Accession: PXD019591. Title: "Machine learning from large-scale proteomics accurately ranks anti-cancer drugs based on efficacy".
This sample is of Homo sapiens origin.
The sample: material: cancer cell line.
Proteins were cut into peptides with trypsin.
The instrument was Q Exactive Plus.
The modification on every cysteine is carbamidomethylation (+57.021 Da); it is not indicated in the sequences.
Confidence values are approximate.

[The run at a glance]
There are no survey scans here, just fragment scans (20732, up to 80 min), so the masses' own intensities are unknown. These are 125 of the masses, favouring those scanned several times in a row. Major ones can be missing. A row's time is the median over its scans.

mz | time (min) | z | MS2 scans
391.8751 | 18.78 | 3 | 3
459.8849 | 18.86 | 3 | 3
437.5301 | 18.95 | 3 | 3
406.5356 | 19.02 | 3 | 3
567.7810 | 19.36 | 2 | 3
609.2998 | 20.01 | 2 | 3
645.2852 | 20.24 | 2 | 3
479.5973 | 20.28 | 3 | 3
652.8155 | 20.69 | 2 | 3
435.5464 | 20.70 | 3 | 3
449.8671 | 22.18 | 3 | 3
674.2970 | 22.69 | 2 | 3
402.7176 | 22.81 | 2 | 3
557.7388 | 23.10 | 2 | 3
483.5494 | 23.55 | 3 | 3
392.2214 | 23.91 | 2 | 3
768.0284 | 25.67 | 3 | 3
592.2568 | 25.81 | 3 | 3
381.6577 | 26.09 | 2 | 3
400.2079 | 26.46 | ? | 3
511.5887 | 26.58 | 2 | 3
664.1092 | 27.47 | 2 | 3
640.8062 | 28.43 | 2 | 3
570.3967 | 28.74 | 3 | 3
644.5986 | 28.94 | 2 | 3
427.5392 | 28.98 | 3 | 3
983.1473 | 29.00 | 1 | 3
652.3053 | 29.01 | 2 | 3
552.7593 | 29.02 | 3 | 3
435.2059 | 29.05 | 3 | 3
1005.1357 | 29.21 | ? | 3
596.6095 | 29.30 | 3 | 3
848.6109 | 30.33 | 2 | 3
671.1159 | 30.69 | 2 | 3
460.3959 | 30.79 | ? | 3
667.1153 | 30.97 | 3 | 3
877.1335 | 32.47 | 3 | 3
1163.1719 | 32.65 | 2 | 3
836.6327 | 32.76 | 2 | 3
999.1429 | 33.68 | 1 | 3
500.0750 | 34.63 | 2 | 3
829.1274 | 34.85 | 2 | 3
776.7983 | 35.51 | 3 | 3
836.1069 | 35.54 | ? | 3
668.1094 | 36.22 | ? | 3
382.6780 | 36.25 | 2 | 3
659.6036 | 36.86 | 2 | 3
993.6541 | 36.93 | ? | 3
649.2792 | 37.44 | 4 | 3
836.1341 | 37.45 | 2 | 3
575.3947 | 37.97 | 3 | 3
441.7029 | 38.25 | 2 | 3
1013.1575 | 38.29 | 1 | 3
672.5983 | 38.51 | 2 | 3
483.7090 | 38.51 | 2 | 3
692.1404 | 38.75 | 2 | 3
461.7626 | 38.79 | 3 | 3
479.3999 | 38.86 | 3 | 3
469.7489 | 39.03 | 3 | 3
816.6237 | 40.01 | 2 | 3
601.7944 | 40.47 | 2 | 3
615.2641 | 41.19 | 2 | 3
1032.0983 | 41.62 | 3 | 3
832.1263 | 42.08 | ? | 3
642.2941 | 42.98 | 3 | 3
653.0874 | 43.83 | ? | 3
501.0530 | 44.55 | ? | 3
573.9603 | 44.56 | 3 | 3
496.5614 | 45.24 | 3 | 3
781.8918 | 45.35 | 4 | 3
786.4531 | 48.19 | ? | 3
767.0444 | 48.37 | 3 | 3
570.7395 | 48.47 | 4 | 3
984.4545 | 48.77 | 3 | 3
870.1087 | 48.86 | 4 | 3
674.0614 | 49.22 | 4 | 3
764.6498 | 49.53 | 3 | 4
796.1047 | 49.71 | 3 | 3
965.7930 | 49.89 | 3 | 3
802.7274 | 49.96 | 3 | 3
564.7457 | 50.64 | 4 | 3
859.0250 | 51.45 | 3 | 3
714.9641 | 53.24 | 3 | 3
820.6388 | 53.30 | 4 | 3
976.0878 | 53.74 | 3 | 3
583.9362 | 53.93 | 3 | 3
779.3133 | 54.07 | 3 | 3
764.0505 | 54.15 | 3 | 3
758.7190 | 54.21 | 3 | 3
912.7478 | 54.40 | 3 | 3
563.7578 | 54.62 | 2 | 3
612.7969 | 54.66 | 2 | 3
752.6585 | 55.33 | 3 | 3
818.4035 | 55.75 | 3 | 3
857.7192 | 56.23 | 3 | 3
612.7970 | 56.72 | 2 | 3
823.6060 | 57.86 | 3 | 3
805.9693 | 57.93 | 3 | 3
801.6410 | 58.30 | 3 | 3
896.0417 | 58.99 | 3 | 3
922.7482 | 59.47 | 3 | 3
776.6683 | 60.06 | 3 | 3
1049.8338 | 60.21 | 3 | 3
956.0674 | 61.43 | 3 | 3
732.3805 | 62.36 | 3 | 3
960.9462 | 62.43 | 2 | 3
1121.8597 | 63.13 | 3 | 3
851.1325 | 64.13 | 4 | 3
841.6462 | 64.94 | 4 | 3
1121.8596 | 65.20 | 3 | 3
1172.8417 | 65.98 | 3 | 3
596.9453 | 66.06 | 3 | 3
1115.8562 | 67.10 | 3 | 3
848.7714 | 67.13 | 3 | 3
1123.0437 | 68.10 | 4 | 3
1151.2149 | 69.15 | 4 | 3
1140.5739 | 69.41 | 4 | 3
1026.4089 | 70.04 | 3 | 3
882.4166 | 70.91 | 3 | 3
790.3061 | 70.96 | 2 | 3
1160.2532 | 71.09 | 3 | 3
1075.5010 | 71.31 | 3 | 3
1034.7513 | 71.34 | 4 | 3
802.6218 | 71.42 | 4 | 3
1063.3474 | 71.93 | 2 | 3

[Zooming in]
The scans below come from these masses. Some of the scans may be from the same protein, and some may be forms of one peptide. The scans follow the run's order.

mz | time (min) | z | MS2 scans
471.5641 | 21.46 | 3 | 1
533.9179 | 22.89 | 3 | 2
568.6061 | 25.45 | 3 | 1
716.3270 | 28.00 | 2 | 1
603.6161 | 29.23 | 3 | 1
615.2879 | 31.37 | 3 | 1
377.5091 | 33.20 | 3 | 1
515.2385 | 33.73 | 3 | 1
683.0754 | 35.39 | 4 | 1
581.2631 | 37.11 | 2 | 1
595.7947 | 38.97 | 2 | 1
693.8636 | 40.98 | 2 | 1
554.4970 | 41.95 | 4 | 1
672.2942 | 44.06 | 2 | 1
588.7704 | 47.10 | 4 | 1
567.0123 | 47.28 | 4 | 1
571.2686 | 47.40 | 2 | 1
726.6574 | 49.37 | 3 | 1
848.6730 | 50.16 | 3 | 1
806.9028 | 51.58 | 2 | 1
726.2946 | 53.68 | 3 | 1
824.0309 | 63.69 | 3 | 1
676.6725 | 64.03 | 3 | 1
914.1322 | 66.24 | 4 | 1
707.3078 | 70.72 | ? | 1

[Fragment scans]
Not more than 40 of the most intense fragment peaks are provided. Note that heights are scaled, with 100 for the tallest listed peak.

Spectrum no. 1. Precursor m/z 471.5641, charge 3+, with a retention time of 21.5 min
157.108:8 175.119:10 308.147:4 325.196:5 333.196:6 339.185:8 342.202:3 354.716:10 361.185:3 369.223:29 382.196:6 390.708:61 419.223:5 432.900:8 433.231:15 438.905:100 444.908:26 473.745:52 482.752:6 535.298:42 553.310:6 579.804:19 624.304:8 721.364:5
Peptide: RPAPSRDPS[Phospho]PPR
Confidence: near certain, 99%
Also possible: nothing close
Protein: Nucleolar MIF4G domain-containing protein 1 (NOM1, Q5C9Z4)
Fragment annotation:
m/z 438.91: precursor-H3PO4+++
m/z 390.71: b7++
m/z 473.75: b9-H3PO4++
m/z 535.30: y5-H3PO4
m/z 369.22: y3
m/z 579.80: y11-H3PO4++
m/z 175.12: y1
m/z 157.11: y1-H2O
m/z 624.30: int. PAPSRD
m/z 382.20: b7-NH3++
m/z 333.20: b6++
m/z 325.20: b3

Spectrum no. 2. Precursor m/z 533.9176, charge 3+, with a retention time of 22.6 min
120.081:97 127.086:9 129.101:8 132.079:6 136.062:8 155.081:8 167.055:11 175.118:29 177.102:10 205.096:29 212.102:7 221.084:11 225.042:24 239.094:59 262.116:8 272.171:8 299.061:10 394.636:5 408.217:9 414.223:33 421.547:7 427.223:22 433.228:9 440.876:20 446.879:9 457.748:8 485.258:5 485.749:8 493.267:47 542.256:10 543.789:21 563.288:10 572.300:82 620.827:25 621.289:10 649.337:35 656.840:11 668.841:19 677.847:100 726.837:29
Peptide: unknown

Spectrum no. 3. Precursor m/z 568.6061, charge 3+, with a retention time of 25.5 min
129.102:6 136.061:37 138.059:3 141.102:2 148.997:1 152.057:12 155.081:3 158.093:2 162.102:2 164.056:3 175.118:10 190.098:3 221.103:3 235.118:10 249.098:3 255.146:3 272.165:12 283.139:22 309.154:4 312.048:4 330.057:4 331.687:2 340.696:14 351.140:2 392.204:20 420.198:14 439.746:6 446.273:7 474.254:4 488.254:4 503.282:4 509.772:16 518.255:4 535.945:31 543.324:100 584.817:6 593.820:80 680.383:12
Peptide: PGQHPAAS[Phospho]PTHPSAIR
Confidence: near certain, 99%
Also possible: nothing close
Protein: Kinesin-1 heavy chain (KIF5B, P33176)
Fragment annotation:
m/z 543.32: y5
m/z 593.82: y12-H3PO4++
m/z 535.95: precursor-H3PO4+++
m/z 283.14: b3
m/z 392.20: a4
m/z 509.77: y10-H3PO4++
m/z 340.70: y6++
m/z 420.20: b4
m/z 272.17: y5++
m/z 680.38: y6
m/z 175.12: y1
m/z 235.12: int. HP
m/z 446.27: y4
m/z 439.75: y8++
m/z 474.25: y9-H3PO4++
m/z 155.08: b2
m/z 255.15: a3
m/z 331.69: y6-H2O++
m/z 158.09: y1-NH3

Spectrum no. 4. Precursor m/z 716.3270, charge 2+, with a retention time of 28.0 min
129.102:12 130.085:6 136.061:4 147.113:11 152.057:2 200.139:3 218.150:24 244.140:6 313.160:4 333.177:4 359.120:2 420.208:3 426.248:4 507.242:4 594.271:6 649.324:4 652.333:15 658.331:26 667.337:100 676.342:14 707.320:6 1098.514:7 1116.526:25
Peptide: RSS[Phospho]LNSISSSDAK
Confidence: likely, 80%
Also possible: RS[Phospho]SLNSISSSDAK, long shot, 10%; RSSLNS[Phospho]ISSSDAK, long shot, 5%
The doubt is over which residue is modified.
Protein: Dual specificity calcium/calmodulin-dependent 3',5'-cyclic nucleotide phosphodiesterase 1C (PDE1C, Q14123)
Fragment annotation, taking the likeliest candidate:
m/z 667.34: precursor-H3PO4++
m/z 1116.53: b11-H3PO4
m/z 218.15: y2
m/z 129.10: y1-H2O
m/z 147.11: y1
m/z 594.27: y6
m/z 707.32: precursor-H2O++
m/z 130.09: y1-NH3
m/z 244.14: b2
m/z 313.16: b3-H3PO4
m/z 333.18: y3
m/z 507.24: y5
m/z 426.25: b4-H3PO4
m/z 200.14: y2-H2O
m/z 420.21: y4

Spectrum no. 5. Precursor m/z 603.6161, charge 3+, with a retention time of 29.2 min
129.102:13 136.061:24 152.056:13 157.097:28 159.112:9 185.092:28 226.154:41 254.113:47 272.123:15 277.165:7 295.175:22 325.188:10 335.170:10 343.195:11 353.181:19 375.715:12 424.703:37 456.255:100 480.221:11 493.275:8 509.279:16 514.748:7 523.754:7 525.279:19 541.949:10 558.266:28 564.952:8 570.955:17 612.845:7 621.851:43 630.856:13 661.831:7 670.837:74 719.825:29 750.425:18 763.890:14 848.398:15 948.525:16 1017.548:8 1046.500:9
Peptide: SPSVPKS[Phospho]PTPKS[Phospho]PPSR
Confidence: near certain, 99%
Also possible: nothing close
Protein: Alpha-parvin (PARVA, Q9NVD7)
Fragment annotation:
m/z 456.26: y4
m/z 670.84: y12-H3PO4++
m/z 254.11: b3-H2O
m/z 226.15: int. PK
m/z 424.70: y7++
m/z 719.83: y12++
m/z 558.27: y10-H3PO4++
m/z 157.10: a2
m/z 185.09: b2
m/z 353.18: b4-H2O
m/z 525.28: y5-H3PO4
m/z 750.43: y7-H3PO4
m/z 570.96: precursor-H3PO4+++
m/z 948.53: y9-H3PO4
m/z 272.12: b3
m/z 848.40: y7
m/z 763.89: y14-H3PO4++
m/z 375.72: y7-H3PO4++
m/z 1046.50: y9
m/z 523.75: y9++
m/z 514.75: y9-H2O++

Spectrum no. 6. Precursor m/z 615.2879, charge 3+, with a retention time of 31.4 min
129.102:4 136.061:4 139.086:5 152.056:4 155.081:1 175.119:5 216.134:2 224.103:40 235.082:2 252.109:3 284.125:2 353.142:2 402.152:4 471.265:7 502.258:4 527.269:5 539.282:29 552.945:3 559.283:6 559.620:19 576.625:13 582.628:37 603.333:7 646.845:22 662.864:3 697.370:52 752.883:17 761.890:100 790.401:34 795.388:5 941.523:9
Peptide: S[Phospho]PGETSKPRPFAGGGYR
Confidence: very likely, 90%
Also possible: nothing close
Protein: NSFL1 cofactor p47 (NSFL1C, Q9UNZ2)
Fragment annotation:
m/z 761.89: y14++
m/z 697.37: y13++
m/z 224.10: b3-H3PO4
m/z 582.63: precursor-H3PO4+++
m/z 790.40: y15++
m/z 539.28: y10++
m/z 646.85: y12++
m/z 559.62: y16+++
m/z 752.88: y14-H2O++
m/z 603.33: y11++
m/z 175.12: y1
m/z 527.27: y15+++
m/z 353.14: b4-H3PO4
m/z 284.13: int. PGE
m/z 216.13: int. SK
m/z 155.08: int. PG

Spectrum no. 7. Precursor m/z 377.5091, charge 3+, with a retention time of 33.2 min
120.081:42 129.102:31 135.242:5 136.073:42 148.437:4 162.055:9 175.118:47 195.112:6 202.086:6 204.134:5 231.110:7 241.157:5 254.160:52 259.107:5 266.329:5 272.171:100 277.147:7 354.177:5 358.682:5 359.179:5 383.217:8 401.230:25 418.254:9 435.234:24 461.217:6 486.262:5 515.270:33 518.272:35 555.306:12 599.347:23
Peptide: RPFNT[Phospho]YPR
Confidence: near certain, 99%
Also possible: nothing close
Protein: Serine/threonine-protein kinase PAK 4 (PAK4, O96013)
Fragment annotation:
m/z 272.17: y2
m/z 254.16: b2
m/z 175.12: y1
m/z 120.08: Imm-F
m/z 136.07: Imm-Y
m/z 518.27: y4-H3PO4
m/z 515.27: b4
m/z 401.23: b3
m/z 435.23: y3
m/z 383.22: b3-H2O

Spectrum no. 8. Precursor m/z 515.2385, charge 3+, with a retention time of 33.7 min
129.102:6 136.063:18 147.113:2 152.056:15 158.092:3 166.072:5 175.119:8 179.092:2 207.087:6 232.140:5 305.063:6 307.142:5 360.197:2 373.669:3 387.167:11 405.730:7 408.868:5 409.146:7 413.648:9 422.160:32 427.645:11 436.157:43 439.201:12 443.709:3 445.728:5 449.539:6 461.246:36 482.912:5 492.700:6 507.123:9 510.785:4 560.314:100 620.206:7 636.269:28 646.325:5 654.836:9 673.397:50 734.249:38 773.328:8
Peptide: HS[Phospho]SDINHLVTQGR
Confidence: near certain, 98%
Also possible: nothing close
Protein: Formin-binding protein 1-like (FNBP1L, Q5T0N5)
Fragment annotation:
m/z 560.31: y5
m/z 673.40: y6
m/z 436.16: b7++
m/z 734.25: b6
m/z 461.25: y4
m/z 636.27: b6-H3PO4
m/z 387.17: b7-H3PO4++
m/z 427.65: b7-NH3++
m/z 507.12: b4
m/z 654.84: y12-H3PO4++
m/z 773.33: b7-H3PO4
m/z 175.12: y1
m/z 405.73: y7++
m/z 409.15: b4-H3PO4
m/z 620.21: b5
m/z 492.70: b8++
m/z 207.09: b2-H3PO4
m/z 305.06: b2
m/z 232.14: y2
m/z 510.79: y9-NH3++
m/z 443.71: b8-H3PO4++
m/z 158.09: y1-NH3
m/z 360.20: y3

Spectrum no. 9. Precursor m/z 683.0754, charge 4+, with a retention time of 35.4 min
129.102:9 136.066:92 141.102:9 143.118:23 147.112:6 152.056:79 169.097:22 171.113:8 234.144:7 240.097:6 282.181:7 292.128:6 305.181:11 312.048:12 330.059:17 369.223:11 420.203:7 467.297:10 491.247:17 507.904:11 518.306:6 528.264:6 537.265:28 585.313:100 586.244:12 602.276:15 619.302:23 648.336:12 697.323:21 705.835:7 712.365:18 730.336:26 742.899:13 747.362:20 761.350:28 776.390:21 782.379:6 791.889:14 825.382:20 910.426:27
Peptide: AVPALGKS[Phospho]PPHHSGFQQYQQADASK
Confidence: likely, 75%
Also possible: AVPALGKSPPHHS[Phospho]GFQQYQQADASK, long shot, 15%
The doubt is over which residue is modified.
Protein: Nonsense-mediated mRNA decay factor SMG7 (SMG7, Q92540)
Fragment annotation, taking the likeliest candidate:
m/z 910.43: y8
m/z 730.34: y7-NH3
m/z 619.30: y6
m/z 143.12: a2
m/z 747.36: y7
m/z 491.25: y5
m/z 602.28: y6-NH3
m/z 305.18: y3
m/z 467.30: int. PALGK
m/z 129.10: y1-H2O
m/z 171.11: b2
m/z 420.20: y4
m/z 282.18: int. PAL
m/z 234.14: y2
m/z 292.13: int. SGF
m/z 147.11: y1
m/z 782.38: b15++

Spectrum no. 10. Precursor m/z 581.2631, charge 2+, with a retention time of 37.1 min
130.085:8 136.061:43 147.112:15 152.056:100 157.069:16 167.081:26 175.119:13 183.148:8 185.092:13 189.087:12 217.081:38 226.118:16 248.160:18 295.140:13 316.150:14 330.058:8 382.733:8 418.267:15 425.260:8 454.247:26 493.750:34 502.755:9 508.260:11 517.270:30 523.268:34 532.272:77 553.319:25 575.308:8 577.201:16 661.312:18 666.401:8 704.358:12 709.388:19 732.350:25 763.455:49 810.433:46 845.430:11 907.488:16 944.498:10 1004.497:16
Peptide: SS[Phospho]PTQYGLTK
Confidence: likely, 65%
Also possible: S[Phospho]SPTQYGLTK, long shot, 35%
The doubt is over which residue is modified.
Protein: Mitogen-activated protein kinase kinase kinase 20 (MAP3K20, Q9NYL2)
Fragment annotation, taking the likeliest candidate:
m/z 532.27: precursor-H3PO4++
m/z 810.43: y7
m/z 454.25: y8++
m/z 709.39: y6
m/z 248.16: y2
m/z 907.49: y8
m/z 147.11: y1
m/z 418.27: y4
m/z 130.09: y1-NH3

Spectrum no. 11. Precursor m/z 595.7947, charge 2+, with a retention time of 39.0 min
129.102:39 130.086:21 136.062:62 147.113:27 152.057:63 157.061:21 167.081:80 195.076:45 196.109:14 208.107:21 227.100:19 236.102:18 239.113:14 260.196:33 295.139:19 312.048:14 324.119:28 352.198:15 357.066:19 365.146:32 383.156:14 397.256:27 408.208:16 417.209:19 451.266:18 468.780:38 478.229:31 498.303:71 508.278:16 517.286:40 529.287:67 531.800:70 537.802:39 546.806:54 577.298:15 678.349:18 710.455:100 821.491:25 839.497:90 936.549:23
Peptide: SS[Phospho]PELVTHLK
Confidence: likely, 70%
Also possible: S[Phospho]SPELVTHLK, long shot, 25%
The doubt is over which residue is modified.
Protein: Rho GTPase-activating protein 1 (ARHGAP1, Q07960)
Fragment annotation, taking the likeliest candidate:
m/z 710.46: y6
m/z 839.50: y7
m/z 498.30: y4
m/z 546.81: precursor-H3PO4++
m/z 129.10: y1-H2O
m/z 468.78: y8++
m/z 260.20: y2
m/z 147.11: y1
m/z 397.26: y3
m/z 821.49: y7-H2O
m/z 936.55: y8
m/z 157.06: b2-H3PO4
m/z 130.09: y1-NH3
m/z 227.10: int. PE
m/z 417.21: b8-H3PO4++
m/z 451.27: int. LVTH
m/z 352.20: int. THL
m/z 383.16: b4-H3PO4
m/z 239.11: int. TH

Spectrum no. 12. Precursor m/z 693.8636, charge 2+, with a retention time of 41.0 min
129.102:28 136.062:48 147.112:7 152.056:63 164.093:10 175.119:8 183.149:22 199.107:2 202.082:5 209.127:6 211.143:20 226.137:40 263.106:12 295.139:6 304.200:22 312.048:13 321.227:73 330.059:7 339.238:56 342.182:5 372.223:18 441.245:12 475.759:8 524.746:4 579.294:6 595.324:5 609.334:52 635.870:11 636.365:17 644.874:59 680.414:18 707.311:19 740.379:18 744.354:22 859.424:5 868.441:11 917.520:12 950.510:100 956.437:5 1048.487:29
Peptide: KPIPIMPAS[Phospho]PQK
Confidence: near certain, 99%
Also possible: nothing close
Protein: Dynamin-1-like protein (DNM1L, O00429)
Fragment annotation:
m/z 950.51: y9-H3PO4
m/z 321.23: b3-H2O
m/z 644.87: precursor-H3PO4++
m/z 339.24: b3
m/z 609.33: y6-H3PO4
m/z 1048.49: y9
m/z 129.10: y1-H2O
m/z 183.15: int. PI-CO
m/z 211.14: int. PI
m/z 707.31: y6
m/z 740.38: y7-H3PO4
m/z 680.41: b6
m/z 372.22: y3
m/z 441.25: y4-H3PO4
m/z 917.52: b9-H3PO4
m/z 475.76: y9-H3PO4++
m/z 147.11: y1
m/z 209.13: b2-NH3
m/z 342.18: int. PIM
m/z 524.75: y9++

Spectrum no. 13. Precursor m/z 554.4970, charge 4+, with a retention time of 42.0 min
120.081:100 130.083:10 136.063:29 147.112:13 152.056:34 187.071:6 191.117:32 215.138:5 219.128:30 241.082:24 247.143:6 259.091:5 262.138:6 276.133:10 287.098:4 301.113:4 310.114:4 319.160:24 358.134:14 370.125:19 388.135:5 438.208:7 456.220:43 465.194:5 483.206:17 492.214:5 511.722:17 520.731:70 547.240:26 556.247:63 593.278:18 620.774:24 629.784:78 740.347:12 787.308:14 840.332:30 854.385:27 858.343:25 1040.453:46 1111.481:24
Peptide: EEELGDNAVFAGENFHHGDK
Confidence: near certain, 99%
Also possible: nothing close
Protein: Enolase 1 (ENO1, P00924, Saccharomyces cerevisiae), a common contaminant
Fragment annotation:
m/z 120.08: Imm-F
m/z 629.78: y11++
m/z 520.73: y9++
m/z 556.25: y10++
m/z 1040.45: y9
m/z 456.22: y4
m/z 840.33: b8-H2O
m/z 854.39: y7
m/z 547.24: y10-H2O++
m/z 858.34: b8
m/z 620.77: y11-H2O++
m/z 319.16: y3
m/z 241.08: b2-H2O
m/z 1111.48: y10
m/z 370.13: b3-H2O
m/z 593.28: y5
m/z 511.72: y9-H2O++
m/z 483.21: b4-H2O
m/z 787.31: b7
m/z 358.13: int. GDNA
m/z 147.11: y1
m/z 740.35: y6
m/z 276.13: int. FAG
m/z 438.21: y4-H2O
m/z 262.14: y2
m/z 187.07: int. GE
m/z 247.14: int. VF
m/z 388.14: b3
m/z 492.21: y8++
m/z 259.09: b2
m/z 287.10: int. GDN
m/z 301.11: int. DNA
m/z 310.11: int. HGD

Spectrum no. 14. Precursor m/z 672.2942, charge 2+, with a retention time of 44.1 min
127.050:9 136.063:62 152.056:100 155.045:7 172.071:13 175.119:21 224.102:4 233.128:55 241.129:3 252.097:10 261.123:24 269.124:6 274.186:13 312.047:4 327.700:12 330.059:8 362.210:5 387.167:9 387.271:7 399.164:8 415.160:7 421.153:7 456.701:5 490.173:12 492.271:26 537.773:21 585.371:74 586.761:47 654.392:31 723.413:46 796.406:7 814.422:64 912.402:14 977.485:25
Peptide: GNPYCS[Phospho]PTLVR
Confidence: near certain, 99%
Also possible: nothing close
Protein: SH2 domain-containing protein 5 (SH2D5, Q6ZV89)
Fragment annotation:
m/z 585.37: y5
m/z 814.42: y7-H3PO4
m/z 233.13: int. PY-CO
m/z 586.76: y9++
m/z 654.39: y6-H3PO4
m/z 977.49: y8-H3PO4
m/z 261.12: int. PY
m/z 175.12: y1
m/z 537.77: y9-H3PO4++
m/z 912.40: y7
m/z 172.07: b2
m/z 274.19: y2
m/z 327.70: y6-H3PO4++
m/z 252.10: b3-NH3
m/z 421.15: int. PYC
m/z 387.27: y3
m/z 415.16: b4-NH3
m/z 155.05: b2-NH3
m/z 269.12: b3
m/z 456.70: y7++
m/z 241.13: a3

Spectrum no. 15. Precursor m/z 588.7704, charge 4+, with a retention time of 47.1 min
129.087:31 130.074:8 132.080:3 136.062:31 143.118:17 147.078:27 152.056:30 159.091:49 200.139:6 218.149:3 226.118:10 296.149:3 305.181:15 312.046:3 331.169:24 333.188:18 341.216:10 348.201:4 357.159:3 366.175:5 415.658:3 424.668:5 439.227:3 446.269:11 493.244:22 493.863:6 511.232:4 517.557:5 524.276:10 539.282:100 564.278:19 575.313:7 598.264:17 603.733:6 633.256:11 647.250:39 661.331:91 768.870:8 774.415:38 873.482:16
Peptide: SSESHHGGS[Phospho]PIHWVLPAGMSAK
Confidence: toss-up, 45%
Also possible: S[Phospho]SESHHGGSPIHWVLPAGMSAK, long shot, 25%; SS[Phospho]ESHHGGSPIHWVLPAGMSAK, long shot, 10%; SSES[Phospho]HHGGSPIHWVLPAGMSAK, long shot, 5%
The doubt is over which residue is modified.
Protein: YTH domain-containing protein 1 (YTHDC1, Q96MU7)
Fragment annotation, taking the likeliest candidate:
m/z 661.33: y7
m/z 159.09: Imm-W
m/z 647.25: b12++
m/z 774.42: y8
m/z 147.08: a2
m/z 331.17: y7++
m/z 493.24: y5
m/z 564.28: y6
m/z 598.26: b12-H3PO4++
m/z 873.48: y9
m/z 305.18: y3
m/z 226.12: int. PAG
m/z 493.86: b13+++
m/z 200.14: y2-H2O
m/z 424.67: b9-H3PO4++
m/z 348.20: int. PIH
m/z 218.15: y2
m/z 357.16: int. PAGM

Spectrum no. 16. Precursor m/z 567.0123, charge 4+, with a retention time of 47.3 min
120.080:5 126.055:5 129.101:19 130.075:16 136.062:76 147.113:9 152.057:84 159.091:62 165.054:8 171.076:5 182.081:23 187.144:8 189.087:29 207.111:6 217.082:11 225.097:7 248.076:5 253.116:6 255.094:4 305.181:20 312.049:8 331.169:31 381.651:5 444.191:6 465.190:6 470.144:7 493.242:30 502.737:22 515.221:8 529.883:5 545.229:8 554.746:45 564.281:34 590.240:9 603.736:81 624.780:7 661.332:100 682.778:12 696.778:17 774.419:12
Peptide: SESHHGGS[Phospho]PIHWVLPAGMSAK
Confidence: likely, 75%
Also possible: SES[Phospho]HHGGSPIHWVLPAGMSAK, long shot, 10%; S[Phospho]ESHHGGSPIHWVLPAGMSAK, long shot, 5%
The doubt is over which residue is modified.
Protein: YTH domain-containing protein 1 (YTHDC1, Q96MU7)
Fragment annotation, taking the likeliest candidate:
m/z 661.33: y7
m/z 603.74: b11++
m/z 159.09: Imm-W
m/z 554.75: b11-H3PO4++
m/z 564.28: y6
m/z 331.17: y7++
m/z 493.24: y5
m/z 189.09: a2
m/z 305.18: y3
m/z 129.10: y1-H2O
m/z 696.78: b12++
m/z 774.42: y8
m/z 217.08: b2
m/z 147.11: y1
m/z 225.10: int. SH
m/z 444.19: int. PAGMS

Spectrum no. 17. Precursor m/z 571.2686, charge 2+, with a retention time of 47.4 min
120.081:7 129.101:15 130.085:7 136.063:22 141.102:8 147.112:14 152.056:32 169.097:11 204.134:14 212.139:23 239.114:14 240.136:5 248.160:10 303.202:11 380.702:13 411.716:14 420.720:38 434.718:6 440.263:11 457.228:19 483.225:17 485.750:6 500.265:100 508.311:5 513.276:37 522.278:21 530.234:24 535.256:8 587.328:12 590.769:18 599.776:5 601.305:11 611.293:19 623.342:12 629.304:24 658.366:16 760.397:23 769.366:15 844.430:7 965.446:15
Peptide: T[Phospho]SIHDFLTK
Confidence: toss-up, 60%
Also possible: TS[Phospho]IHDFLTK, toss-up, 40%
The doubt is over which residue is modified.
Protein: Girdin (CCDC88A, Q3V6T2)
Fragment annotation, taking the likeliest candidate:
m/z 760.40: y6
m/z 522.28: precursor-H3PO4++
m/z 129.10: y1-H2O
m/z 147.11: y1
m/z 380.70: y6++
m/z 623.34: y5
m/z 248.16: y2
m/z 120.08: Imm-F
m/z 130.09: y1-NH3
m/z 508.31: y4

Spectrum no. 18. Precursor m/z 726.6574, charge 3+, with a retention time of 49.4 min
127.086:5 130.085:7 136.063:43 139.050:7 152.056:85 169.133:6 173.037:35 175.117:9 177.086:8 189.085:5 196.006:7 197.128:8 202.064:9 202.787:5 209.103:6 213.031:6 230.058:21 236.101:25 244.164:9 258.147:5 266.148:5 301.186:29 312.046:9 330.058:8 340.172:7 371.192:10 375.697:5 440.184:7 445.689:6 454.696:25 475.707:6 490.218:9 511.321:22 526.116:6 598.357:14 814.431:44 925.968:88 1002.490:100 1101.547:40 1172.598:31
Peptide: S[Phospho]CPETLTHAVGMSESPIGPK
Confidence: very likely, 90%
Also possible: nothing close
Protein: Tensin-3 (TNS3, Q68CZ2)
Fragment annotation:
m/z 1002.49: y10
m/z 925.97: y18++
m/z 814.43: y8
m/z 1101.55: y11
m/z 1172.60: y12
m/z 301.19: y3
m/z 454.70: b8-H3PO4++
m/z 511.32: y5
m/z 230.06: b2-H3PO4
m/z 598.36: y6
m/z 244.16: y2
m/z 490.22: b9-H3PO4++
m/z 130.09: y1-NH3
m/z 209.10: int. HA

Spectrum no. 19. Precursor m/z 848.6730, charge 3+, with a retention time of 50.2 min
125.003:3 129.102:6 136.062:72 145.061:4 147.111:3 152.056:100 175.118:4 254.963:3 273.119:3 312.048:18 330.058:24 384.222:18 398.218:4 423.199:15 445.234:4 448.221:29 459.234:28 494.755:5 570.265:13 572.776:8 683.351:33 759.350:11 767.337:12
Peptide: DGLHFLPHASSSAQS[Phospho]PCGS[Phospho]PGM[Oxidation]K
Confidence: toss-up, 40%
Also possible: DGLHFLPHASS[Phospho]SAQSPCGS[Phospho]PGM[Oxidation]K, long shot, 20%; DGLHFLPHAS[Phospho]SSAQSPCGS[Phospho]PGM[Oxidation]K, long shot, 10%; DGLHFLPHASSS[Phospho]AQSPCGS[Phospho]PGM[Oxidation]K, long shot, 10%
The doubt is over which residue is modified.
Protein: Girdin (CCDC88A, Q3V6T2), if the peptide is right
Fragment annotation, taking the likeliest candidate:
m/z 683.35: b6
m/z 448.22: y4
m/z 459.23: b8++
m/z 384.22: y4-CH4SO
m/z 423.20: b4
m/z 570.27: b5
m/z 759.35: b15-H3PO4++
m/z 572.78: b11-H2O++
m/z 129.10: y1-H2O
m/z 494.76: b9++
m/z 398.22: int. LHF
m/z 145.06: a2
m/z 147.11: y1

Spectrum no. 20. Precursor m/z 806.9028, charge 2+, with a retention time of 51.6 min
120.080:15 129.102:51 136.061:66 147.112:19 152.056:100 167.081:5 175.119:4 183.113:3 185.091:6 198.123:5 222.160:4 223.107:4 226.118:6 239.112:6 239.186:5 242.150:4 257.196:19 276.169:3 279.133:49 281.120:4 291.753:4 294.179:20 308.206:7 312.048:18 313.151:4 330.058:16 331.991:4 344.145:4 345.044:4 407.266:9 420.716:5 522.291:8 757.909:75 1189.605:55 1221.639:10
Peptide: KKS[Phospho]PNELVDDLFK
Confidence: near certain, 99%
Also possible: nothing close
Protein: NSFL1 cofactor p47 (NSFL1C, Q9UNZ2)
Fragment annotation:
m/z 757.91: precursor-H3PO4++
m/z 1189.61: y10
m/z 129.10: y1-H2O
m/z 294.18: y2
m/z 257.20: b2
m/z 147.11: y1
m/z 120.08: Imm-F
m/z 1221.64: b11-H3PO4
m/z 407.27: y3
m/z 522.29: y4
m/z 239.19: b2-H2O
m/z 344.15: int. DDL
m/z 276.17: y2-H2O

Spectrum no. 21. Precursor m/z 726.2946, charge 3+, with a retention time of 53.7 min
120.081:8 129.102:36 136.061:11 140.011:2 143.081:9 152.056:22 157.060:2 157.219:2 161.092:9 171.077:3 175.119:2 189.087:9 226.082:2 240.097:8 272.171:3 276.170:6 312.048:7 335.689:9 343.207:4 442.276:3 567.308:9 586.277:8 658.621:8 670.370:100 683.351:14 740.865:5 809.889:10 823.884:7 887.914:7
Peptide: STS[Phospho]S[Phospho]SSDTMSTFKPMVAPR
Confidence: long shot, 20%
Also possible: STSS[Phospho]S[Phospho]SDTMSTFKPMVAPR, long shot, 15%; STS[Phospho]SS[Phospho]SDTMSTFKPMVAPR, long shot, 15%; STSS[Phospho]SS[Phospho]DTMSTFKPMVAPR, long shot, 10%
The doubt is over which residue is modified.
Protein: SLIT-ROBO Rho GTPase-activating protein 1 (SRGAP1, Q7Z6B7), if the peptide is right
Fragment annotation, taking the likeliest candidate:
m/z 670.37: y6
m/z 683.35: y12++
m/z 567.31: y10++
m/z 161.09: a2
m/z 189.09: b2
m/z 335.69: y6++
m/z 120.08: Imm-F
m/z 276.17: int. FK
m/z 740.87: y13++
m/z 343.21: y3
m/z 171.08: b2-H2O
m/z 442.28: y4
m/z 272.17: y2
m/z 175.12: y1

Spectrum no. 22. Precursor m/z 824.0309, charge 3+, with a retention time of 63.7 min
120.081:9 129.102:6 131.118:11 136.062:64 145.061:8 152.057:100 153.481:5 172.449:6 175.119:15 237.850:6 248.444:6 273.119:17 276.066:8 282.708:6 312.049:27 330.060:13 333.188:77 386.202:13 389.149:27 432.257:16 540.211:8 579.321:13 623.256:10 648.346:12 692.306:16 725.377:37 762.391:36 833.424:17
Peptide: LCDFGVSGQLIDSM[Oxidation]ANS[Phospho]FVGTR
Confidence: very likely, 90%
Also possible: nothing close
Protein: Dual specificity mitogen-activated protein kinase kinase 2 (MAP2K2, P36507) (or a close relative)
Fragment annotation:
m/z 333.19: y3
m/z 762.39: y7-H3PO4
m/z 389.15: b3
m/z 273.12: int. SGQ
m/z 833.42: y8-H3PO4
m/z 692.31: b6
m/z 432.26: y4
m/z 175.12: y1
m/z 579.32: y5
m/z 386.20: int. SGQL
m/z 648.35: y6-H3PO4
m/z 120.08: Imm-F
m/z 145.06: int. SG
m/z 276.07: int. CD

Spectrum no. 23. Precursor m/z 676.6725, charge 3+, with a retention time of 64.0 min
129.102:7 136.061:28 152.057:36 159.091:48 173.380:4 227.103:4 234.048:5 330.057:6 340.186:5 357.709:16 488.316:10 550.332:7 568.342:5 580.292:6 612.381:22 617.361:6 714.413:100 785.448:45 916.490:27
Peptide: KSLVGT[Phospho]PYWMAPELISR
Confidence: toss-up, 50%
Also possible: KS[Phospho]LVGTPYWMAPELISR, long shot, 20%; KSLVGTPY[Phospho]WMAPELISR, long shot, 15%
The doubt is over which residue is modified.
Protein: Serine/threonine-protein kinase PAK 4 (PAK4, O96013)
Fragment annotation, taking the likeliest candidate:
m/z 714.41: y6
m/z 159.09: Imm-W
m/z 785.45: y7
m/z 916.49: y8
m/z 357.71: y6++
m/z 488.32: y4
m/z 617.36: y5
m/z 568.34: b6-H3PO4
m/z 340.19: int. PEL
m/z 227.10: int. PE

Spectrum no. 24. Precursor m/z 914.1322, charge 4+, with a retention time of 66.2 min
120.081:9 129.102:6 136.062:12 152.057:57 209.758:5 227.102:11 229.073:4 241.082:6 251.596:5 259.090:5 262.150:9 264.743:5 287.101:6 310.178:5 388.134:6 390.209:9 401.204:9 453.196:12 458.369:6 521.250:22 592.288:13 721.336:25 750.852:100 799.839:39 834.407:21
Peptide: VT[Phospho]DALPEPEPPGAM[Oxidation]AASEDEEEEEEALEAMQSR
Confidence: toss-up, 40%
Also possible: VTDALPEPEPPGAM[Oxidation]AAS[Phospho]EDEEEEEEALEAMQSR, long shot, 20%
The doubt is over which residue is modified.
Protein: Charged multivesicular body protein 3 (CHMP3, Q9Y3E7), if the peptide is right
Fragment annotation, taking the likeliest candidate:
m/z 721.34: y6
m/z 521.25: y4
m/z 834.41: y7
m/z 592.29: y5
m/z 453.20: int. PEPE
m/z 390.21: y3
m/z 262.15: y2
m/z 388.13: int. EEE

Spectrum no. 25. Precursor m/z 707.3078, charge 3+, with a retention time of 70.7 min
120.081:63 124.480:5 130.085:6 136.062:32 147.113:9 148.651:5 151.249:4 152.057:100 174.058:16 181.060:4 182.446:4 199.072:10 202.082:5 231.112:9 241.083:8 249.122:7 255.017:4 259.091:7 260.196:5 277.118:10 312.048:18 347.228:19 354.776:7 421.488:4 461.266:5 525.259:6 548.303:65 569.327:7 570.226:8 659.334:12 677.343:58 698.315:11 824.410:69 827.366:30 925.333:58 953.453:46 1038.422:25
Peptide: [Acetyl]-MES[Phospho]PTKEIEEFESNSLK
Confidence: likely, 75%
Also possible: [Acetyl]-MESPT[Phospho]KEIEEFESNSLK, long shot, 25%
The doubt is over which residue is modified.
Protein: Dual specificity calcium/calmodulin-dependent 3',5'-cyclic nucleotide phosphodiesterase 1C (PDE1C, Q14123)
Fragment annotation, taking the likeliest candidate:
m/z 824.41: y7
m/z 548.30: y5
m/z 120.08: Imm-F
m/z 925.33: b7
m/z 677.34: y6
m/z 953.45: y8
m/z 1038.42: b8
m/z 347.23: y3
m/z 174.06: b1
m/z 659.33: y6-H2O
m/z 698.32: b6-H3PO4
m/z 277.12: int. EF
m/z 147.11: y1
m/z 241.08: int. EE-H2O
m/z 570.23: b5-H3PO4
m/z 249.12: int. EF-CO
m/z 259.09: int. EE
m/z 569.33: int. PTKEI
m/z 130.09: y1-NH3
m/z 461.27: y4
m/z 260.20: y2
m/z 202.08: int. SN

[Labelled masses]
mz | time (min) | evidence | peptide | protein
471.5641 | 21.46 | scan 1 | RPAPSRDPS[Phospho]PPR | NOM1
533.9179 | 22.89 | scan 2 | unlabelled | -
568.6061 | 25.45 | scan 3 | PGQHPAAS[Phospho]PTHPSAIR | KIF5B
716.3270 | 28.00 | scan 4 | RSS[Phospho]LNSISSSDAK (site uncertain) | PDE1C
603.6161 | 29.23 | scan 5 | SPSVPKS[Phospho]PTPKS[Phospho]PPSR | PARVA
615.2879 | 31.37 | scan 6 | S[Phospho]PGETSKPRPFAGGGYR | NSFL1C
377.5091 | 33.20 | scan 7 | RPFNT[Phospho]YPR | PAK4
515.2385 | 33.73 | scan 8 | HS[Phospho]SDINHLVTQGR | FNBP1L
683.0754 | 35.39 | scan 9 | AVPALGKS[Phospho]PPHHSGFQQYQQADASK (site uncertain) | SMG7
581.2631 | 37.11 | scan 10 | SS[Phospho]PTQYGLTK (site uncertain) | MAP3K20
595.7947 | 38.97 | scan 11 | SS[Phospho]PELVTHLK (site uncertain) | ARHGAP1
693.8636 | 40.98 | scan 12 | KPIPIMPAS[Phospho]PQK | DNM1L
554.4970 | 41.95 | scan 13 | EEELGDNAVFAGENFHHGDK | ENO1 of Saccharomyces cerevisiae, a contaminant
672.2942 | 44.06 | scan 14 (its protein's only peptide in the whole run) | GNPYCS[Phospho]PTLVR | SH2D5 (rests on one peptide)
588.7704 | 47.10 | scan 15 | SSESHHGGS[Phospho]PIHWVLPAGMSAK (site uncertain) | YTHDC1
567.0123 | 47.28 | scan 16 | SESHHGGS[Phospho]PIHWVLPAGMSAK (site uncertain) | YTHDC1
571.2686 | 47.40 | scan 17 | T[Phospho]SIHDFLTK (site uncertain) | CCDC88A
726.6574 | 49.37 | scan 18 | S[Phospho]CPETLTHAVGMSESPIGPK | TNS3
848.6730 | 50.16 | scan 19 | DGLHFLPHASSSAQS[Phospho]PCGS[Phospho]PGM[Oxidation]K (only a guess) | CCDC88A, if the peptide is right
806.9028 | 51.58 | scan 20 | KKS[Phospho]PNELVDDLFK | NSFL1C
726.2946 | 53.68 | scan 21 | STS[Phospho]S[Phospho]SSDTMSTFKPMVAPR (only a guess) | SRGAP1, if the peptide is right
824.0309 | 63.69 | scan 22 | LCDFGVSGQLIDSM[Oxidation]ANS[Phospho]FVGTR | MAP2K2 (or a close relative)
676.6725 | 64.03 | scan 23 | KSLVGT[Phospho]PYWMAPELISR (site uncertain) | PAK4
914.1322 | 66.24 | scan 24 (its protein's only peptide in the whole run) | VT[Phospho]DALPEPEPPGAM[Oxidation]AASEDEEEEEEALEAMQSR (only a guess) | CHMP3, if the peptide is right (rests on one peptide)
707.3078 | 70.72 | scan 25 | [Acetyl]-MES[Phospho]PTKEIEEFESNSLK (site uncertain) | PDE1C

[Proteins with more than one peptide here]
- Scans 4 and 25: 2 peptides of Dual specificity calcium/calmodulin-dependent 3',5'-cyclic nucleotide phosphodiesterase 1C (PDE1C, Q14123). These scans cover residues 1-17 and 467-479 of its 709 residues.
- Scans 6 and 20: 2 peptides of NSFL1 cofactor p47 (NSFL1C, Q9UNZ2). These scans cover residues 112-124 and 140-156 of its 370 residues.
- Scans 7 and 23: 2 peptides of Serine/threonine-protein kinase PAK 4 (PAK4, O96013). These scans cover residues 203-210 and 473-489 of its 591 residues.
- Scans 15 and 16: 2 peptides of YTH domain-containing protein 1 (YTHDC1, Q96MU7). These scans cover residues 416-437 of its 727 residues.